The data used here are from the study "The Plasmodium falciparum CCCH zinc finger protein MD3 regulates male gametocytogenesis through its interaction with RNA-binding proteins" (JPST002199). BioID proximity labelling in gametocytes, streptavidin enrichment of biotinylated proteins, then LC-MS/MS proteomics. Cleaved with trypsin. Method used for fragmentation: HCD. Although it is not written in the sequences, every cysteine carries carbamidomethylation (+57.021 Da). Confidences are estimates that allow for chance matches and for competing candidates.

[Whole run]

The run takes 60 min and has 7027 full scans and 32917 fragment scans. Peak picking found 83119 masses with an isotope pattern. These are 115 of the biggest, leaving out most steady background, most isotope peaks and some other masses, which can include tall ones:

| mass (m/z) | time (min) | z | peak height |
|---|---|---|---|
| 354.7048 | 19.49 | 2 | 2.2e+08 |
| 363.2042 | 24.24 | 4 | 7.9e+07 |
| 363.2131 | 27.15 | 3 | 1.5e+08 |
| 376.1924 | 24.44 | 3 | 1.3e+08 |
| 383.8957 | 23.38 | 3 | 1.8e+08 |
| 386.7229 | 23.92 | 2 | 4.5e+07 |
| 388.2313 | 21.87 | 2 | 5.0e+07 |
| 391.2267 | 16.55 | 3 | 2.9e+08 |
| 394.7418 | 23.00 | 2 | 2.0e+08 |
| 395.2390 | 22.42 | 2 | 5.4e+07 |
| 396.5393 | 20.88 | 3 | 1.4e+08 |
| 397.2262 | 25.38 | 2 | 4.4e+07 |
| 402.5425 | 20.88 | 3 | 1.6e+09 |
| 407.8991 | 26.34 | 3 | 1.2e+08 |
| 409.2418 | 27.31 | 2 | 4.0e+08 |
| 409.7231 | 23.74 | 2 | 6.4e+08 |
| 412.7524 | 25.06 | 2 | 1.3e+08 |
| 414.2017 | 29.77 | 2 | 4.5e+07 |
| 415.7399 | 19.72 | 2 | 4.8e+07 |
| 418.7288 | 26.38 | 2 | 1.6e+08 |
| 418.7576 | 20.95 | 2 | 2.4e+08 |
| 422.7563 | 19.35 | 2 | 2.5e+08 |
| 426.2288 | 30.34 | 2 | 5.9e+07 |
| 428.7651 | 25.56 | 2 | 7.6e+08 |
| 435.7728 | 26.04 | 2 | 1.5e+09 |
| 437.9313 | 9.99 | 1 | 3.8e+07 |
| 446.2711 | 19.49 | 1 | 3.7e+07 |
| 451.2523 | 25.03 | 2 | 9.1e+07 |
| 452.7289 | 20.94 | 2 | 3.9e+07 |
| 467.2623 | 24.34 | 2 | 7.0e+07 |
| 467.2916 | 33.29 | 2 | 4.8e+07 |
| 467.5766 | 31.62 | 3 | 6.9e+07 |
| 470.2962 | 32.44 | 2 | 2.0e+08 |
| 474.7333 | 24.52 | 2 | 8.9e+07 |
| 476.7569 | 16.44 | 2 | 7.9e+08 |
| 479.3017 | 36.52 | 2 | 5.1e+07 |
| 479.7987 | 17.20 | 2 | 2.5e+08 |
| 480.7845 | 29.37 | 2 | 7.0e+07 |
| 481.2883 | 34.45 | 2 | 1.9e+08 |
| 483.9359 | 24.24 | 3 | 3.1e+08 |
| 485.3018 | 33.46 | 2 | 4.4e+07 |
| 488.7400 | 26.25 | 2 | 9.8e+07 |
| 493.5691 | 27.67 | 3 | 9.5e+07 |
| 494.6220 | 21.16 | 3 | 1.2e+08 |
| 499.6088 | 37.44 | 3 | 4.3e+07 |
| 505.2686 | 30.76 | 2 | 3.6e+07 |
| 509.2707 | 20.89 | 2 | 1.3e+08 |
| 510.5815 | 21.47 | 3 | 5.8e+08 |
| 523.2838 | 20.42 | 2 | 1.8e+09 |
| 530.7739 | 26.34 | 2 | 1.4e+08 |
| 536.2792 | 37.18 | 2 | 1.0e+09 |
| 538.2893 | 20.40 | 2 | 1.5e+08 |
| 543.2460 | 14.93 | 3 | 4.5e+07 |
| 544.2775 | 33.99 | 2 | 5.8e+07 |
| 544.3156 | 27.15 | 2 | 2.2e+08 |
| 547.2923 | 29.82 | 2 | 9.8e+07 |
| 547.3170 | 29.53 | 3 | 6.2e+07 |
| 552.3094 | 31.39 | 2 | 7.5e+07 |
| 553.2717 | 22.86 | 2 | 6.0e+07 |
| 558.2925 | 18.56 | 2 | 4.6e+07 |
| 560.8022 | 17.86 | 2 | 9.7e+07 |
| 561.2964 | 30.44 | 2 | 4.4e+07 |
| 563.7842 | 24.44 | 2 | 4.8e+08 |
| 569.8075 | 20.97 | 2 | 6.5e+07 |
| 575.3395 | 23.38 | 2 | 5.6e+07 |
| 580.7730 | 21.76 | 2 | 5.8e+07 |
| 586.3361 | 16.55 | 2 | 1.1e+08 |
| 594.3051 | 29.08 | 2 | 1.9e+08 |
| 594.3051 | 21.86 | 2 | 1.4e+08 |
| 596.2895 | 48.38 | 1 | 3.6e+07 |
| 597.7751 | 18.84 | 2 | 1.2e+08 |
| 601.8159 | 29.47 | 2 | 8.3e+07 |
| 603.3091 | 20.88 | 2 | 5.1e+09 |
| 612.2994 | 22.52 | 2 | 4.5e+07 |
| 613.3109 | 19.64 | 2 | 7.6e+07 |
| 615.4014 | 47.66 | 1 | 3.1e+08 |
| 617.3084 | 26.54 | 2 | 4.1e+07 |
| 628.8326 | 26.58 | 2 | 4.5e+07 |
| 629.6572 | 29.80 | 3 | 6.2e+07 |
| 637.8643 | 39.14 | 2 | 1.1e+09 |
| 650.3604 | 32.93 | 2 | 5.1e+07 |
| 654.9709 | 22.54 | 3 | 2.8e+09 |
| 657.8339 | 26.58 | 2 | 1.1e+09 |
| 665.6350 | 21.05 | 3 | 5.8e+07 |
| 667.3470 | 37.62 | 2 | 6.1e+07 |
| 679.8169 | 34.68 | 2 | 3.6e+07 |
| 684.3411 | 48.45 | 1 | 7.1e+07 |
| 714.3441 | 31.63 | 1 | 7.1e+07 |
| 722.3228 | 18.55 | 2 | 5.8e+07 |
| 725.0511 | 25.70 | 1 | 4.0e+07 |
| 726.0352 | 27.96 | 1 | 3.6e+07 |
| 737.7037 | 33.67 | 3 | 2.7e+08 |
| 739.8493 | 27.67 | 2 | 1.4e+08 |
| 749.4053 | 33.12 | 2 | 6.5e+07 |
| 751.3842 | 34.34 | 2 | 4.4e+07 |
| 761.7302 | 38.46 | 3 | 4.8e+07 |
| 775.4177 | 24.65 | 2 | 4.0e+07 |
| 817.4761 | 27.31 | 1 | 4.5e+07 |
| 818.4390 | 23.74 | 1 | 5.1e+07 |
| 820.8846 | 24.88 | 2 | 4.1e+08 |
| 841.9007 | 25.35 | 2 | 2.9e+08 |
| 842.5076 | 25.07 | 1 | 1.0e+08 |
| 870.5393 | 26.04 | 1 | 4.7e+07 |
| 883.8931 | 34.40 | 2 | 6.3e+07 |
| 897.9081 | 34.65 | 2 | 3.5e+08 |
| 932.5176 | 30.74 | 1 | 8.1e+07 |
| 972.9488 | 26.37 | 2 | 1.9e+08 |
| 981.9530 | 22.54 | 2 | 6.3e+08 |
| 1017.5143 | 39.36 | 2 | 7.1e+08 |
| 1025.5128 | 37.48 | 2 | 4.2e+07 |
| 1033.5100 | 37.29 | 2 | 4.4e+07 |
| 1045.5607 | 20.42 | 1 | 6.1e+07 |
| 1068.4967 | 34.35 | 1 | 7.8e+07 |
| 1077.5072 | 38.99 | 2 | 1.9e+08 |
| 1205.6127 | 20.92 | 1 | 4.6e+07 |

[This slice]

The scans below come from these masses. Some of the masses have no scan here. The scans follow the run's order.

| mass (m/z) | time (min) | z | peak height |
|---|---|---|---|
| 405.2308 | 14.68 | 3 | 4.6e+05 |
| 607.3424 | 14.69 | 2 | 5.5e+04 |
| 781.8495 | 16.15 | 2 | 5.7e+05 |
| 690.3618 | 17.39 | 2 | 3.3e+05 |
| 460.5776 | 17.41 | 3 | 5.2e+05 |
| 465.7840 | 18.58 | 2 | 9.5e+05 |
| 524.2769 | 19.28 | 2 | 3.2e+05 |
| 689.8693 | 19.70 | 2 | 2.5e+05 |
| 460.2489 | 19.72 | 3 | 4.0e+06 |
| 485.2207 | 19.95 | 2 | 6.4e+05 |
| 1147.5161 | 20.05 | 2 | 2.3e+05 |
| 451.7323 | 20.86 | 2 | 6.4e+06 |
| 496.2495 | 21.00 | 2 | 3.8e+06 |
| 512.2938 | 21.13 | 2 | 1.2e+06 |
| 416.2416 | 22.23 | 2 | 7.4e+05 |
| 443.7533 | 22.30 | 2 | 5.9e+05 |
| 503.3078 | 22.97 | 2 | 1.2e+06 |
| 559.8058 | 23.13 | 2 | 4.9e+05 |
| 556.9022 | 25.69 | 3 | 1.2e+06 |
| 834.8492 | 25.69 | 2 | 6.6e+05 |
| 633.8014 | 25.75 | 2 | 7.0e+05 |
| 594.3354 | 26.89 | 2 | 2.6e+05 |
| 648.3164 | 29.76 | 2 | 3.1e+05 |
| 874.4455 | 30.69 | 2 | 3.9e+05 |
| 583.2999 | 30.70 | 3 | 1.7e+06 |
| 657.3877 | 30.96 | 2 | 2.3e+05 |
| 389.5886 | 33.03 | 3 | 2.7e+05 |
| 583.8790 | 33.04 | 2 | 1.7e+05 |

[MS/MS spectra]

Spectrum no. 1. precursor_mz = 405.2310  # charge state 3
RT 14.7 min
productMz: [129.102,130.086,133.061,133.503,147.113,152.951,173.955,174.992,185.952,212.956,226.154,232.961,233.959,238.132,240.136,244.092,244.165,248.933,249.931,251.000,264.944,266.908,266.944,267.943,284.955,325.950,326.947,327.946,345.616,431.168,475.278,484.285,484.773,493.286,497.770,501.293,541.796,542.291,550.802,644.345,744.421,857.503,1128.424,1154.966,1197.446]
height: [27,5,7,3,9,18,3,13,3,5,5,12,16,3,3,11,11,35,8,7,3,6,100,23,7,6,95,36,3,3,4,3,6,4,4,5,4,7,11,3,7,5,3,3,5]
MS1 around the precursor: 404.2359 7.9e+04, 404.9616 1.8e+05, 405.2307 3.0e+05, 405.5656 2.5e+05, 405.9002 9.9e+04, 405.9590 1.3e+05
Matched peaks: y(1)+ 147.113, y(2)+ 244.165, y(6)+ 744.421, y(7)+ 857.503, y(8)++ 493.286, y(9)++ 550.802, y(1)-H2O+ 129.102, y(1)-NH3+ 130.086, y(2)-H2O+ 226.154, y(4)-NH3+ 484.285, y(8)-NH3++ 484.773, y(9)-H2O++ 541.796, y(9)-NH3++ 542.291
Putative peptide: LDQLDKEKPK (prob. 0.90)

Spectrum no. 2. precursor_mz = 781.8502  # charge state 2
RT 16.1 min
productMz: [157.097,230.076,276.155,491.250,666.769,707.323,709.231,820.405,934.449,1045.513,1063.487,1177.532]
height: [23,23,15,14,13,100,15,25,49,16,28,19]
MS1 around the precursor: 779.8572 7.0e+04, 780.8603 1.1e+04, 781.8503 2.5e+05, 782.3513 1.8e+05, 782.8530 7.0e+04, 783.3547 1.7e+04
Matched peaks: y(2)+ 276.155, y(4)+ 491.250, y(6)+ 707.323, y(7)+ 820.405, y(8)+ 934.449, y(9)+ 1063.487, y(10)+ 1177.532, b(2)+ 157.097, internal ND 230.076
Putative peptide: GVNDNENISENTEK (prob. 0.99)

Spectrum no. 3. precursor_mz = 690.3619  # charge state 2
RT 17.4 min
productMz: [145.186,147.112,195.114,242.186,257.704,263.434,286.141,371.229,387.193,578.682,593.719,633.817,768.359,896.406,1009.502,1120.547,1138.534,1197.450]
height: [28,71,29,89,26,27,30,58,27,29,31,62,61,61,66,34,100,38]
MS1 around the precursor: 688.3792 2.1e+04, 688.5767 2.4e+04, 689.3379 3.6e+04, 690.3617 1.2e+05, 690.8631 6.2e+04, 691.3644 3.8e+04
Matched peaks: y(1)+ 147.112, y(6)+ 768.359, y(7)+ 896.406, y(8)+ 1009.502, y(9)+ 1138.534, y(10)++ 633.817, b(2)+ 242.186, b(3)+ 371.229, y(3)-NH3+ 387.193
Putative peptide: LKELQNSYQEK (prob. 0.99)

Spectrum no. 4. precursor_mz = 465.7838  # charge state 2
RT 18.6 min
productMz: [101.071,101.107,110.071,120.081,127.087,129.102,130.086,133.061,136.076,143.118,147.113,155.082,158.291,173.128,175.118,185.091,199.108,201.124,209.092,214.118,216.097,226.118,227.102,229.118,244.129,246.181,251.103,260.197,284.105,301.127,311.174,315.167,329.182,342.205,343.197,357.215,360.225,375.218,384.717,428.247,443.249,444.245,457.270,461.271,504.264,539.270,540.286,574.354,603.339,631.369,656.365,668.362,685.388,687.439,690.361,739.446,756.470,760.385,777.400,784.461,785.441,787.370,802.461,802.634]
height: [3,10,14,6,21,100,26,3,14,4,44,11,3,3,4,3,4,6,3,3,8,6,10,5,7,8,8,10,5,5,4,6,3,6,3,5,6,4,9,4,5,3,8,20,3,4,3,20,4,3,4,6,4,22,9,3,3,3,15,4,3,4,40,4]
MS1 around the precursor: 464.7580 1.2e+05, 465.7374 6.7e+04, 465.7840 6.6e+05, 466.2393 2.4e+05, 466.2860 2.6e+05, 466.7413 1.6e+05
Matched peaks: y(1)+ 147.113, y(2)+ 246.181, y(3)+ 360.225, y(4)+ 461.271, y(5)+ 574.354, y(6)+ 687.439, y(7)+ 802.461, b(2)+ 244.129, b(3)+ 357.215, b(6)+ 685.388, b(6)++ 343.197, b(7)+ 784.461, y(1)-H2O+ 129.102, y(1)-NH3+ 130.086, y(4)-NH3+ 444.245, y(7)-NH3+ 785.441, b(2)-H2O+ 226.118, b(2)-NH3+ 227.102, b(6)-NH3+ 668.362, a(1)+ 101.107, precursor-NH3++ 457.270, internal DI-CO 201.124, internal NV 214.118, internal TN 216.097, internal DI 229.118, internal TNV 315.167, internal ITN 329.182, internal ITNV 428.247, internal DIIT 443.249
Putative peptide: KDIITNVK (prob. 0.99)

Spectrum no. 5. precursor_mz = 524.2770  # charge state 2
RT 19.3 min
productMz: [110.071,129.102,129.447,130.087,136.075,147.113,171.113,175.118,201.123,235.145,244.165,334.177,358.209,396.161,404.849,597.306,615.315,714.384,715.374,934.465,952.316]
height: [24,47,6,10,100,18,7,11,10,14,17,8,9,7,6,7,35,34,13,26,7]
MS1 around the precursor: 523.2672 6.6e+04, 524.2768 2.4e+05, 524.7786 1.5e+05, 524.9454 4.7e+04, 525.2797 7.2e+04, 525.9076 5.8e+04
Matched peaks: y(1)+ 147.113, y(2)+ 244.165, y(3)+ 358.209, y(5)+ 615.315, y(6)+ 714.384, y(8)+ 934.465, b(2)+ 171.113, b(3)+ 334.177, y(1)-H2O+ 129.102, y(1)-NH3+ 130.087, y(5)-H2O+ 597.306, imm(Y) 136.075
Putative peptide: LGYVEQNPK (prob. 0.99)

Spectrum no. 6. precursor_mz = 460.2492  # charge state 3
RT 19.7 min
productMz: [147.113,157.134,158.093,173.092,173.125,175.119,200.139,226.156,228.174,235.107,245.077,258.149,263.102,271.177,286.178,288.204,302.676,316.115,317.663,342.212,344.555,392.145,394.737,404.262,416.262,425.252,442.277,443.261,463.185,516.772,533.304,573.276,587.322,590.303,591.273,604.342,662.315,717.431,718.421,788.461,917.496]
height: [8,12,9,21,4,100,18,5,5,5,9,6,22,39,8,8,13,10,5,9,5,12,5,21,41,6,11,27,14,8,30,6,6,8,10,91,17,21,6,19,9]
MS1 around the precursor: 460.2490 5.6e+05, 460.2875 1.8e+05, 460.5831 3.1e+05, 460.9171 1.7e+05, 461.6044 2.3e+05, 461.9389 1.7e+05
Matched peaks: y(1)+ 175.119, y(3)+ 404.262, y(4)+ 533.304, y(5)+ 604.342, y(5)++ 302.676, y(6)+ 717.431, y(7)+ 788.461, y(7)++ 394.737, y(8)+ 917.496, y(9)++ 516.772, y(10)++ 590.303, b(2)+ 200.139, b(5)+ 591.273, b(6)+ 662.315, y(1)-NH3+ 158.093, y(4)-H2O++ 258.149, y(5)-NH3+ 587.322, internal FD-CO 235.107, internal DE 245.077, internal FD 263.102, internal DEA 316.115, internal FDE 392.145, internal FDEA 463.185
Putative peptide: AKFDEAIAETKR (prob. 0.99)

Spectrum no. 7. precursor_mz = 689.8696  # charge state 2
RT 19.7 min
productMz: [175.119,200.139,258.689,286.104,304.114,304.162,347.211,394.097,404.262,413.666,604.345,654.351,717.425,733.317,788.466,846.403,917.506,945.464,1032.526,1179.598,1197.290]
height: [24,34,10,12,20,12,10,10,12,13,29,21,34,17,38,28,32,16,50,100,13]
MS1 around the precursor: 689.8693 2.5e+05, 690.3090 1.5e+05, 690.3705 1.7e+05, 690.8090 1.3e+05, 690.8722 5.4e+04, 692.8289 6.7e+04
The same neutral mass as scan 6, at another charge and at about the same time. The peaks in common include scan 6's b(2)+, y(1)+, y(3)+, y(5)+, y(6)+, y(7)+ and y(8)+.
Matched peaks: y(1)+ 175.119, y(3)+ 404.262, y(5)+ 604.345, y(6)+ 717.425, y(7)+ 788.466, y(8)+ 917.506, y(9)+ 1032.526, y(10)+ 1179.598, y(11)++ 654.351, b(2)+ 200.139, b(3)+ 347.211
Putative peptide: AKFDEAIAETKR (prob. 0.99)

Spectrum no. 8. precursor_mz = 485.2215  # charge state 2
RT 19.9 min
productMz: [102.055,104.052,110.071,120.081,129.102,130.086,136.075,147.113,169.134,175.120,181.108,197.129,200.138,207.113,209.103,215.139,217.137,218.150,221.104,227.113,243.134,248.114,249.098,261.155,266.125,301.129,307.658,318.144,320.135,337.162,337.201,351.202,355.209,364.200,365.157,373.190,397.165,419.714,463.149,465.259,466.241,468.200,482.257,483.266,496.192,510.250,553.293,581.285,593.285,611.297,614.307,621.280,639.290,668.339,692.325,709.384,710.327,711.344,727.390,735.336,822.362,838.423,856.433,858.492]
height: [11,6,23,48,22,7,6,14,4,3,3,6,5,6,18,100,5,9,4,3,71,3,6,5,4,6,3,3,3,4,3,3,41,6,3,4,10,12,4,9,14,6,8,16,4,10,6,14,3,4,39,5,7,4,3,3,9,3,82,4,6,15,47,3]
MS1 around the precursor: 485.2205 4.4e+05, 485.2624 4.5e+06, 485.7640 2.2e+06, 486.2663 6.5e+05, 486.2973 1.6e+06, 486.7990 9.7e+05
Matched peaks: y(1)+ 147.113, y(2)+ 261.155, y(6)+ 735.336, y(7)+ 822.362, y(1)-H2O+ 129.102, y(1)-NH3+ 130.086, a(2)+ 207.113, imm(E) 102.055, imm(M) 104.052, imm(F) 120.081
Putative peptide: FSDMEVNK (prob. 0.90)

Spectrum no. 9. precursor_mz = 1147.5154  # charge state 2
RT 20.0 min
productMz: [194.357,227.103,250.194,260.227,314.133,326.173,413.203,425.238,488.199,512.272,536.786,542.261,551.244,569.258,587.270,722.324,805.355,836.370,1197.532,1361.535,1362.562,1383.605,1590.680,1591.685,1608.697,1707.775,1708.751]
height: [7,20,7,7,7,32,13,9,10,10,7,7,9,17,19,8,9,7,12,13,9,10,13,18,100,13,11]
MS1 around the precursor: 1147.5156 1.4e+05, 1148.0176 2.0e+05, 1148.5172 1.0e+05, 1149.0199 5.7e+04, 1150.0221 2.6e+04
Matched peaks: y(7)+ 722.324, y(8)+ 836.370, y(13)+ 1383.605, y(15)+ 1608.697, y(16)+ 1707.775, b(5)+ 488.199, b(6)+ 587.270, y(15)-H2O+ 1590.680, y(15)-NH3+ 1591.685, b(6)-H2O+ 569.258, internal PE 227.103, internal SPE 314.133, internal PEV 326.173, internal SPEV 413.203, internal PEVV 425.238
Putative peptide: SSSPEVVPQETTSENGSSQDTK (prob. 0.90)

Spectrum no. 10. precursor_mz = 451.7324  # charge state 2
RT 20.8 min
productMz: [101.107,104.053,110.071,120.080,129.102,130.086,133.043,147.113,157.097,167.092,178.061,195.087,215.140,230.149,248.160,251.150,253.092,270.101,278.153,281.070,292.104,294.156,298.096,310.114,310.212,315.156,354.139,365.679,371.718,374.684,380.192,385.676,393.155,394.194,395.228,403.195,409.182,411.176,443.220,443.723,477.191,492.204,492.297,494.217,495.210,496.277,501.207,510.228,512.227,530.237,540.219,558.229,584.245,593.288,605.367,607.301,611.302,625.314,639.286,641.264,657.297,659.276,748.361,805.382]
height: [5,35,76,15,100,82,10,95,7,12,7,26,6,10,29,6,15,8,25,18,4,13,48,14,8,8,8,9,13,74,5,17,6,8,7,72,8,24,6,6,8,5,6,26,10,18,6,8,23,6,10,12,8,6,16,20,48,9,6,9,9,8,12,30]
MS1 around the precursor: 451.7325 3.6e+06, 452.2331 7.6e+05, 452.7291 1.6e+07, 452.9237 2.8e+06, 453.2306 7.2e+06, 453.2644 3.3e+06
Matched peaks: y(1)+ 147.113, y(2)+ 278.153, y(5)+ 605.367, y(6)++ 371.718, b(2)+ 298.096, b(3)+ 411.176, b(4)+ 512.227, b(5)+ 625.314, y(1)-H2O+ 129.102, y(1)-NH3+ 130.086, b(4)-H2O+ 494.217, b(5)-H2O+ 607.301, a(1)+ 133.043, a(2)+ 270.101, precursor-NH3++ 443.220, internal LT 215.140, internal HL 251.150, imm(K) 101.107, imm(M) 104.053, imm(H) 110.071, precursor-NH3++ M+1 443.723
Putative peptide: CHLTIMK (prob. 0.98)

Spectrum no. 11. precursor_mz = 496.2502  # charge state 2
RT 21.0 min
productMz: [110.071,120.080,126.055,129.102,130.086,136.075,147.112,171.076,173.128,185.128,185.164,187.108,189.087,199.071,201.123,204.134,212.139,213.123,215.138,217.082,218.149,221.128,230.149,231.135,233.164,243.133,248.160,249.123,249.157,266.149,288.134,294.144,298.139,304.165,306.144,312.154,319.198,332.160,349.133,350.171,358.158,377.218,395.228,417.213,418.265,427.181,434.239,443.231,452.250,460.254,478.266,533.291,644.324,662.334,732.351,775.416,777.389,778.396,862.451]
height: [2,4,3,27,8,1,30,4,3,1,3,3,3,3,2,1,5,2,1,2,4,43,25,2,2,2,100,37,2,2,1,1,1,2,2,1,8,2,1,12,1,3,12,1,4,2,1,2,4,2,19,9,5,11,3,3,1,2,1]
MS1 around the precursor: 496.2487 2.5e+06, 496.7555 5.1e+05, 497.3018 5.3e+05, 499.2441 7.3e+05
Matched peaks: y(1)+ 147.112, y(2)+ 218.149, y(3)+ 319.198, y(4)+ 418.265, y(5)+ 533.291, y(6)+ 662.334, y(7)+ 775.416, y(8)+ 862.451, b(2)+ 217.082, y(1)-H2O+ 129.102, y(1)-NH3+ 130.086, y(2)-NH3+ 201.123, y(6)-H2O+ 644.324, b(2)-H2O+ 199.071, b(3)-H2O+ 312.154, a(2)+ 189.087, internal LED 358.158
Putative peptide: ESLEDVTAK (prob. 0.99)

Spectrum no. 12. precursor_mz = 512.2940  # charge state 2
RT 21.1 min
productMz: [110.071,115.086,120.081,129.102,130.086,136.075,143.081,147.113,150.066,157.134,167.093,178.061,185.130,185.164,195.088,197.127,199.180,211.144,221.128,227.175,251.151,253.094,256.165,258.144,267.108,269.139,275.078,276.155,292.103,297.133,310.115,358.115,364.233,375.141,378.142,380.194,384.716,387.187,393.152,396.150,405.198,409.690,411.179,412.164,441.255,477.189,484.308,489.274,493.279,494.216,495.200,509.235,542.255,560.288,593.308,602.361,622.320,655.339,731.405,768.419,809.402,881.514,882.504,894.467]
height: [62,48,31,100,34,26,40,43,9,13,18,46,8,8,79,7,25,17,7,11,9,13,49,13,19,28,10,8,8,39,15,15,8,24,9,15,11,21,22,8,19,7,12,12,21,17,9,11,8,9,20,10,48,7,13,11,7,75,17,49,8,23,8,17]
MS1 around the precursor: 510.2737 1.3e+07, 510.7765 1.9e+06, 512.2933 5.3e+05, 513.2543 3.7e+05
Matched peaks: y(1)+ 147.113, y(2)+ 276.155, y(3)+ 405.198, y(4)+ 542.255, y(5)+ 655.339, y(6)+ 768.419, y(6)++ 384.716, y(7)+ 881.514, y(7)++ 441.255, b(2)+ 143.081, b(3)+ 256.165, y(1)-H2O+ 129.102, y(1)-NH3+ 130.086, y(2)-H2O+ 258.144, y(3)-H2O+ 387.187, a(2)+ 115.086, internal ILH 364.233, internal HEE-H2O 378.142, internal LHE 380.194, internal HEE 396.150, internal ILHE 493.279, internal LHEE 509.235, imm(H) 110.071
Putative peptide: AALILHEEK (prob. 0.99)

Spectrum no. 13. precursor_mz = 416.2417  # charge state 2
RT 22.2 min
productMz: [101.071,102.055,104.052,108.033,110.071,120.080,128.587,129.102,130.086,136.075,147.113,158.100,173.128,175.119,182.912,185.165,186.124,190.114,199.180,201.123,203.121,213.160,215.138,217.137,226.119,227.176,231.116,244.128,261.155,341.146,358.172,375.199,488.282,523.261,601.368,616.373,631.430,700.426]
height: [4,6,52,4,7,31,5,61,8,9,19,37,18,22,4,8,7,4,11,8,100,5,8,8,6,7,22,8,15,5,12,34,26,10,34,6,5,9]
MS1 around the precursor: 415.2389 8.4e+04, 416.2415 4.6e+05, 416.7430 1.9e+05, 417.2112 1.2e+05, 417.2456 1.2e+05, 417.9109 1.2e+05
Matched peaks: y(1)+ 147.113, y(2)+ 261.155, y(3)+ 375.199, y(4)+ 488.282, y(5)+ 601.368, b(2)+ 231.116, y(1)-H2O+ 129.102, y(1)-NH3+ 130.086, y(2)-NH3+ 244.128, y(3)-NH3+ 358.172, a(2)+ 203.121, internal VI-CO 185.165, internal II-CO 199.180, internal VI 213.160, internal II 227.176, imm(M) 104.052
Putative peptide: MVIINNK (prob. 0.99)

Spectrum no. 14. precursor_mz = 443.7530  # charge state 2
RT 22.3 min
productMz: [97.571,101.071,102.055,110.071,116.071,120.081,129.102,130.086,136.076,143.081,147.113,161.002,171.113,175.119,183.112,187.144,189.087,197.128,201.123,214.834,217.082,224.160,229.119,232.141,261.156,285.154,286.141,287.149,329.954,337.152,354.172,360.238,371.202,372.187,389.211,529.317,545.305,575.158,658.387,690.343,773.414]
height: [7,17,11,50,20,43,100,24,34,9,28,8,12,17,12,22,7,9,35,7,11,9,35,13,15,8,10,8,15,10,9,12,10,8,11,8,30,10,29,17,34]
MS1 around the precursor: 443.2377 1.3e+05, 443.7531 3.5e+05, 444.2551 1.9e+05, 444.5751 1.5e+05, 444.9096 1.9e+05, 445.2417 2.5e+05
Matched peaks: y(1)+ 147.113, y(2)+ 261.156, y(3)+ 389.211, y(5)+ 545.305, y(6)+ 658.387, y(7)+ 773.414, b(2)+ 229.119, y(1)-H2O+ 129.102, y(1)-NH3+ 130.086, y(3)-H2O+ 371.202, y(3)-NH3+ 372.187, a(2)+ 201.123, internal GVQ 285.154, internal DLG 286.141, imm(Q) 101.071
Putative peptide: IDLGVQNK (prob. 0.99)

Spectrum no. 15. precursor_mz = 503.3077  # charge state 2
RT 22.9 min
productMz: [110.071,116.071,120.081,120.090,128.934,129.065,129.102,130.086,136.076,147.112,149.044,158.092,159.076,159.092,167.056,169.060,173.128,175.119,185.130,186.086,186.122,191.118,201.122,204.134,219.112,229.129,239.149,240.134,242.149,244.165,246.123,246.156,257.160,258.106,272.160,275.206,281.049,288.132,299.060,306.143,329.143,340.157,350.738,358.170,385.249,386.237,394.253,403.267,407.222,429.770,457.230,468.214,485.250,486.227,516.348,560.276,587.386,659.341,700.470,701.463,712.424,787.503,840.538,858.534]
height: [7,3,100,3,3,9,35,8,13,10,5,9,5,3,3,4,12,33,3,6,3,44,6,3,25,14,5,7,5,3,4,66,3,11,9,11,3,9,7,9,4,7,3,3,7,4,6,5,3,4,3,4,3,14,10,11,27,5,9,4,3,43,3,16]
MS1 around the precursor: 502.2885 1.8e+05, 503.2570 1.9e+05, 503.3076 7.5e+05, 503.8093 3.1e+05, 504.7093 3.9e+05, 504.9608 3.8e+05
Matched peaks: y(1)+ 147.112, y(2)+ 275.206, y(3)+ 403.267, y(4)+ 516.348, y(5)+ 587.386, y(6)+ 700.470, y(6)++ 350.738, y(7)+ 787.503, y(7)++ 394.253, y(8)+ 858.534, y(8)++ 429.770, b(2)+ 219.112, b(3)+ 306.143, y(1)-H2O+ 129.102, y(1)-NH3+ 130.086, y(3)-NH3+ 386.237, y(7)-H2O++ 385.249, b(3)-H2O+ 288.132, a(2)+ 191.118, internal AS 159.076, internal SL-CO 173.128, internal SL 201.122, internal LQ 242.149, internal QK 257.160, internal ASL 272.160, imm(F) 120.081
Putative peptide: FASLALQKK (prob. 0.99)

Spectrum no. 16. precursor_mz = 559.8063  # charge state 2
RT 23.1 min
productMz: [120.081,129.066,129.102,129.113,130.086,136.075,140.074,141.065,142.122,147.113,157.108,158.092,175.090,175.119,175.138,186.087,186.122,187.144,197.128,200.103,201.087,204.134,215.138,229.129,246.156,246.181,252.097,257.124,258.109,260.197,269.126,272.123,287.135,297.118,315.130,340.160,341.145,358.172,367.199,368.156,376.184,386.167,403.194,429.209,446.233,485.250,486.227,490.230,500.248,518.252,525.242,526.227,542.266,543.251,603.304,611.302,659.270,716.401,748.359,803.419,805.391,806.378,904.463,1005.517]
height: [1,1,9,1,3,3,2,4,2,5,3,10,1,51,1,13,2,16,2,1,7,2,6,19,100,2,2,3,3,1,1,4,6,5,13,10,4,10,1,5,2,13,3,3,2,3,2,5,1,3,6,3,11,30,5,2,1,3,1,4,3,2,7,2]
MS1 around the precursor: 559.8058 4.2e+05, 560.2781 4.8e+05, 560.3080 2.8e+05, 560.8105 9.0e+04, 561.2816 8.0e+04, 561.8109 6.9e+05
Matched peaks: y(1)+ 147.113, y(3)+ 376.184, y(4)+ 490.230, y(5)+ 603.304, y(6)+ 716.401, y(7)+ 803.419, y(8)+ 904.463, y(9)+ 1005.517, b(2)+ 215.138, y(1)-H2O+ 129.102, y(1)-NH3+ 130.086, y(3)-H2O+ 358.172, b(2)-H2O+ 197.128, a(2)+ 187.144
Putative peptide: ITTSIINNDK (prob. 0.99)

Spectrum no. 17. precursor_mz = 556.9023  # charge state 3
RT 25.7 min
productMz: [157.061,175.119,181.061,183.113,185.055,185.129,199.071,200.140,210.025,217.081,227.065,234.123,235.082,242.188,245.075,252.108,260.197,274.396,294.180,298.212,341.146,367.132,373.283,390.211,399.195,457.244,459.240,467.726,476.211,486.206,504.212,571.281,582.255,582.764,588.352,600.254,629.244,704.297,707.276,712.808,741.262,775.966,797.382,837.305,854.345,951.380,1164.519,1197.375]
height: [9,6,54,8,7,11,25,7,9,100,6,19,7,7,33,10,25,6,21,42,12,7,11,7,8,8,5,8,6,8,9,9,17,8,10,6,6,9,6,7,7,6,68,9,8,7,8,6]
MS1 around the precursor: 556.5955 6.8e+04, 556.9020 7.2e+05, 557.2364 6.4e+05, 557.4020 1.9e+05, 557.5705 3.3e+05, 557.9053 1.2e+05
Matched peaks: y(2)+ 294.180, y(3)+ 457.244, y(4)+ 571.281, y(6)+ 797.382, y(6)++ 399.195, y(7)++ 467.726, y(9)++ 582.255, y(11)++ 712.808, b(2)+ 245.075, y(11)-NH3++ 704.297, b(2)-H2O+ 227.065, a(2)+ 217.081, internal NH 252.108, internal PEN 341.146, internal DNH 367.132
Putative peptide: DENFDNHPENYFK (prob. 0.99)

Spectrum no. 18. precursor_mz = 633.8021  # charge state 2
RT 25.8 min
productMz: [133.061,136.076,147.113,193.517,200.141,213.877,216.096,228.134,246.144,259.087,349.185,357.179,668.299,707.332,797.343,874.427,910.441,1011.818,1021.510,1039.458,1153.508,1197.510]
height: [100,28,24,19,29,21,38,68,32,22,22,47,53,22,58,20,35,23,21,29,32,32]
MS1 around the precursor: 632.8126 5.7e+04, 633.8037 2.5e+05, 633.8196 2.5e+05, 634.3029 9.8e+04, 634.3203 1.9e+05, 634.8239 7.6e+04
Matched peaks: y(3)+ 349.185, y(6)+ 668.299, y(7)+ 797.343, y(8)+ 910.441, y(9)+ 1039.458, y(10)+ 1153.508, b(2)+ 228.134, b(3)+ 357.179, a(2)+ 200.141
Putative peptide: INEIEGFDSSR (prob. 0.99)

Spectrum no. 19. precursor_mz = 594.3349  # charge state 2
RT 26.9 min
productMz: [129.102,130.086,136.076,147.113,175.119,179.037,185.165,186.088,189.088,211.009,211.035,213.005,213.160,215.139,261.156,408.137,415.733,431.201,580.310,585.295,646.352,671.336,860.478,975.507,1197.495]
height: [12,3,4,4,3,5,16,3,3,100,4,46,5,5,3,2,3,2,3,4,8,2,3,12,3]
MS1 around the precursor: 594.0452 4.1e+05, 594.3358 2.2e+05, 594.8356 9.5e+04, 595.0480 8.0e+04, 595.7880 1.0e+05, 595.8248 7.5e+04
Matched peaks: y(1)+ 147.113, y(2)+ 261.156, y(6)+ 646.352, y(8)+ 860.478, y(9)+ 975.507, b(2)+ 213.160, y(1)-H2O+ 129.102, y(1)-NH3+ 130.086, a(2)+ 185.165
Putative peptide: IVDTIANSLNK (prob. 0.99)

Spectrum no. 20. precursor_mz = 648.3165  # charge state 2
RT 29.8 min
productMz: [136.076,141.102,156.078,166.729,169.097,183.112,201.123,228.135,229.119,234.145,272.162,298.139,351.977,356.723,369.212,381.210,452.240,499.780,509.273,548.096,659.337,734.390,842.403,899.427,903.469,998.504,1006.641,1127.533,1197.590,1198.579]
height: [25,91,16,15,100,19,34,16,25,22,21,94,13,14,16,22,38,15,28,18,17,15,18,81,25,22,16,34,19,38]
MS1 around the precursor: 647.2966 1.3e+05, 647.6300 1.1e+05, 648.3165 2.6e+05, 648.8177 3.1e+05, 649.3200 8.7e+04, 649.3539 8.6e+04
Matched peaks: y(2)+ 234.145, y(3)+ 381.210, y(5)+ 509.273, y(8)+ 842.403, y(9)+ 899.427, y(10)+ 998.504, y(11)+ 1127.533, y(12)+ 1198.579, b(2)+ 169.097, b(3)+ 298.139, a(2)+ 141.102, internal EV-CO 201.123, internal EV 229.119
Putative peptide: PAEVGGFEGAFSK (prob. 0.99)

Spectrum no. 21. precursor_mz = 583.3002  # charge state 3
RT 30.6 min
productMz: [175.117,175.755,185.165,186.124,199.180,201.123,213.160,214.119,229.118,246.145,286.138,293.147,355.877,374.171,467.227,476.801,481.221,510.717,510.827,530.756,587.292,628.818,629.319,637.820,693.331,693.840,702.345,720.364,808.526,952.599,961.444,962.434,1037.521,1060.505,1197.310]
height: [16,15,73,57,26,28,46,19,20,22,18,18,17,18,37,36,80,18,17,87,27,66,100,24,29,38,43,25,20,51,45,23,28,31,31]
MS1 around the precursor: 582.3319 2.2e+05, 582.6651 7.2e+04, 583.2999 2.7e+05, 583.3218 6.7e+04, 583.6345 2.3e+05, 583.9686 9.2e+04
Matched peaks: y(2)+ 246.145, b(2)+ 213.160, b(8)+ 961.444, b(8)++ 481.221, b(9)+ 1060.505, b(9)++ 530.756, b(10)++ 587.292, b(11)++ 637.820, b(12)++ 702.345, y(2)-NH3+ 229.118, b(11)-H2O++ 628.818, b(12)-H2O++ 693.331, a(2)+ 185.165, b(11)-H2O++ M+1 629.319
Putative peptide: VLETHEDHVITEVLN (prob. 0.99)

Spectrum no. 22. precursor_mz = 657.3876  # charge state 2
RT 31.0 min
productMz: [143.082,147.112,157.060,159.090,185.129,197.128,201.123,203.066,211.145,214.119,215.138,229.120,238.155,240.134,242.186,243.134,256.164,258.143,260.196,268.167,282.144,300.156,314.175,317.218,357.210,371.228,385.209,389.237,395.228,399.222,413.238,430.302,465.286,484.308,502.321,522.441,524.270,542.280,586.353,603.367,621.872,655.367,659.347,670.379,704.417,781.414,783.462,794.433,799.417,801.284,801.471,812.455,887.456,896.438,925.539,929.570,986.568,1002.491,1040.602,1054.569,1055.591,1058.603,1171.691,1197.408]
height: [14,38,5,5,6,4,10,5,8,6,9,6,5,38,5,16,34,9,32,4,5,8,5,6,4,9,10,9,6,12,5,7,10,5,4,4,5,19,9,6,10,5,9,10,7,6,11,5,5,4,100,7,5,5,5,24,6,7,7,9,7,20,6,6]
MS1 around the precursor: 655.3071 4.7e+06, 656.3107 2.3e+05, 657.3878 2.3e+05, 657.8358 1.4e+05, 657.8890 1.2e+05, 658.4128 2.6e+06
Matched peaks: y(1)+ 147.112, y(2)+ 260.196, y(3)+ 389.237, y(4)+ 502.321, y(5)+ 603.367, y(6)+ 704.417, y(7)+ 801.471, y(8)+ 929.570, y(8)++ 465.286, y(9)+ 1058.603, y(10)+ 1171.691, y(10)++ 586.353, y(11)++ 621.872, b(2)+ 143.082, b(3)+ 256.164, b(4)+ 385.209, b(8)+ 812.455, b(9)+ 925.539, b(10)+ 1054.569, y(2)-H2O+ 242.186, y(3)-H2O+ 371.228, y(4)-H2O+ 484.308, y(7)-H2O+ 783.462, y(9)-H2O+ 1040.602, b(3)-H2O+ 238.155, b(8)-H2O+ 794.433, a(4)+ 357.210, internal AL 185.129, internal TL-H2O 197.128, internal TL 215.138, internal EK-H2O 240.134, internal LE 243.134, internal EK 258.143, internal PTT-H2O 282.144, internal PTT 300.156, internal PTTL 413.238, internal PTTLE 542.280, internal PTTLEL 655.367
Putative peptide: AALEKPTTLELK (prob. 0.99)

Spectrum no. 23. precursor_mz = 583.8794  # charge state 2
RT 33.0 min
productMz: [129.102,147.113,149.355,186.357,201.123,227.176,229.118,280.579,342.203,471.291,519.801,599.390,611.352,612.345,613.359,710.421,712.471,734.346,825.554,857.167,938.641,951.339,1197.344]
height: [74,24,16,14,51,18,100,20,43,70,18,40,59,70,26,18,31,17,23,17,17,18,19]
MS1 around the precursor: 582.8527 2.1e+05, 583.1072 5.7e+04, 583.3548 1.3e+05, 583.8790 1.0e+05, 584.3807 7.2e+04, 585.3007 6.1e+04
Matched peaks: y(1)+ 147.113, y(4)+ 471.291, y(5)+ 599.390, y(6)+ 712.471, y(7)+ 825.554, y(8)+ 938.641, b(2)+ 229.118, b(3)+ 342.203, y(1)-H2O+ 129.102, a(2)+ 201.123, internal IL 227.176
Putative peptide: IDILIKPNLK (prob. 0.99)

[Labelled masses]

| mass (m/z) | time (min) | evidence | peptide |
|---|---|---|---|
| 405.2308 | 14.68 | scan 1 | LDQLDKEKPK |
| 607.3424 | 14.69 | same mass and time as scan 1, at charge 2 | LDQLDKEKPK |
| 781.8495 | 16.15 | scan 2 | GVNDNENISENTEK |
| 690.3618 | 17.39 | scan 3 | LKELQNSYQEK |
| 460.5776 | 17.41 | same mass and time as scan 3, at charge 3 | LKELQNSYQEK |
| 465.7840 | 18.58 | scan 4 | KDIITNVK |
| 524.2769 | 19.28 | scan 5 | LGYVEQNPK |
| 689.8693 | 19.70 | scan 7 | AKFDEAIAETKR |
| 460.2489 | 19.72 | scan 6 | AKFDEAIAETKR |
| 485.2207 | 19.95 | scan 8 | FSDMEVNK |
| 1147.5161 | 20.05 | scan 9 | SSSPEVVPQETTSENGSSQDTK |
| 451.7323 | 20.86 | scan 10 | CHLTIMK |
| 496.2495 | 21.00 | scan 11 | ESLEDVTAK |
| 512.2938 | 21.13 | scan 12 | AALILHEEK |
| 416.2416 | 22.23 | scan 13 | MVIINNK |
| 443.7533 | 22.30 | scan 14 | IDLGVQNK |
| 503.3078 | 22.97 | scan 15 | FASLALQKK |
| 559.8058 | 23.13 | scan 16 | ITTSIINNDK |
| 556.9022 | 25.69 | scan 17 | DENFDNHPENYFK |
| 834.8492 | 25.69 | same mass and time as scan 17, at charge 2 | DENFDNHPENYFK |
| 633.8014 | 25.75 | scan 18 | INEIEGFDSSR |
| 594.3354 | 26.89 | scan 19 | IVDTIANSLNK |
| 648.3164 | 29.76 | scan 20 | PAEVGGFEGAFSK |
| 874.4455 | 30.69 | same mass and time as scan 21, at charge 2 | VLETHEDHVITEVLN |
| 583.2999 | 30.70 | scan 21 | VLETHEDHVITEVLN |
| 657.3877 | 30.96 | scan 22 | AALEKPTTLELK |
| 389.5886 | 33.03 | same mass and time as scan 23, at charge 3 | IDILIKPNLK |
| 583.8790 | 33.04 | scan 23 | IDILIKPNLK |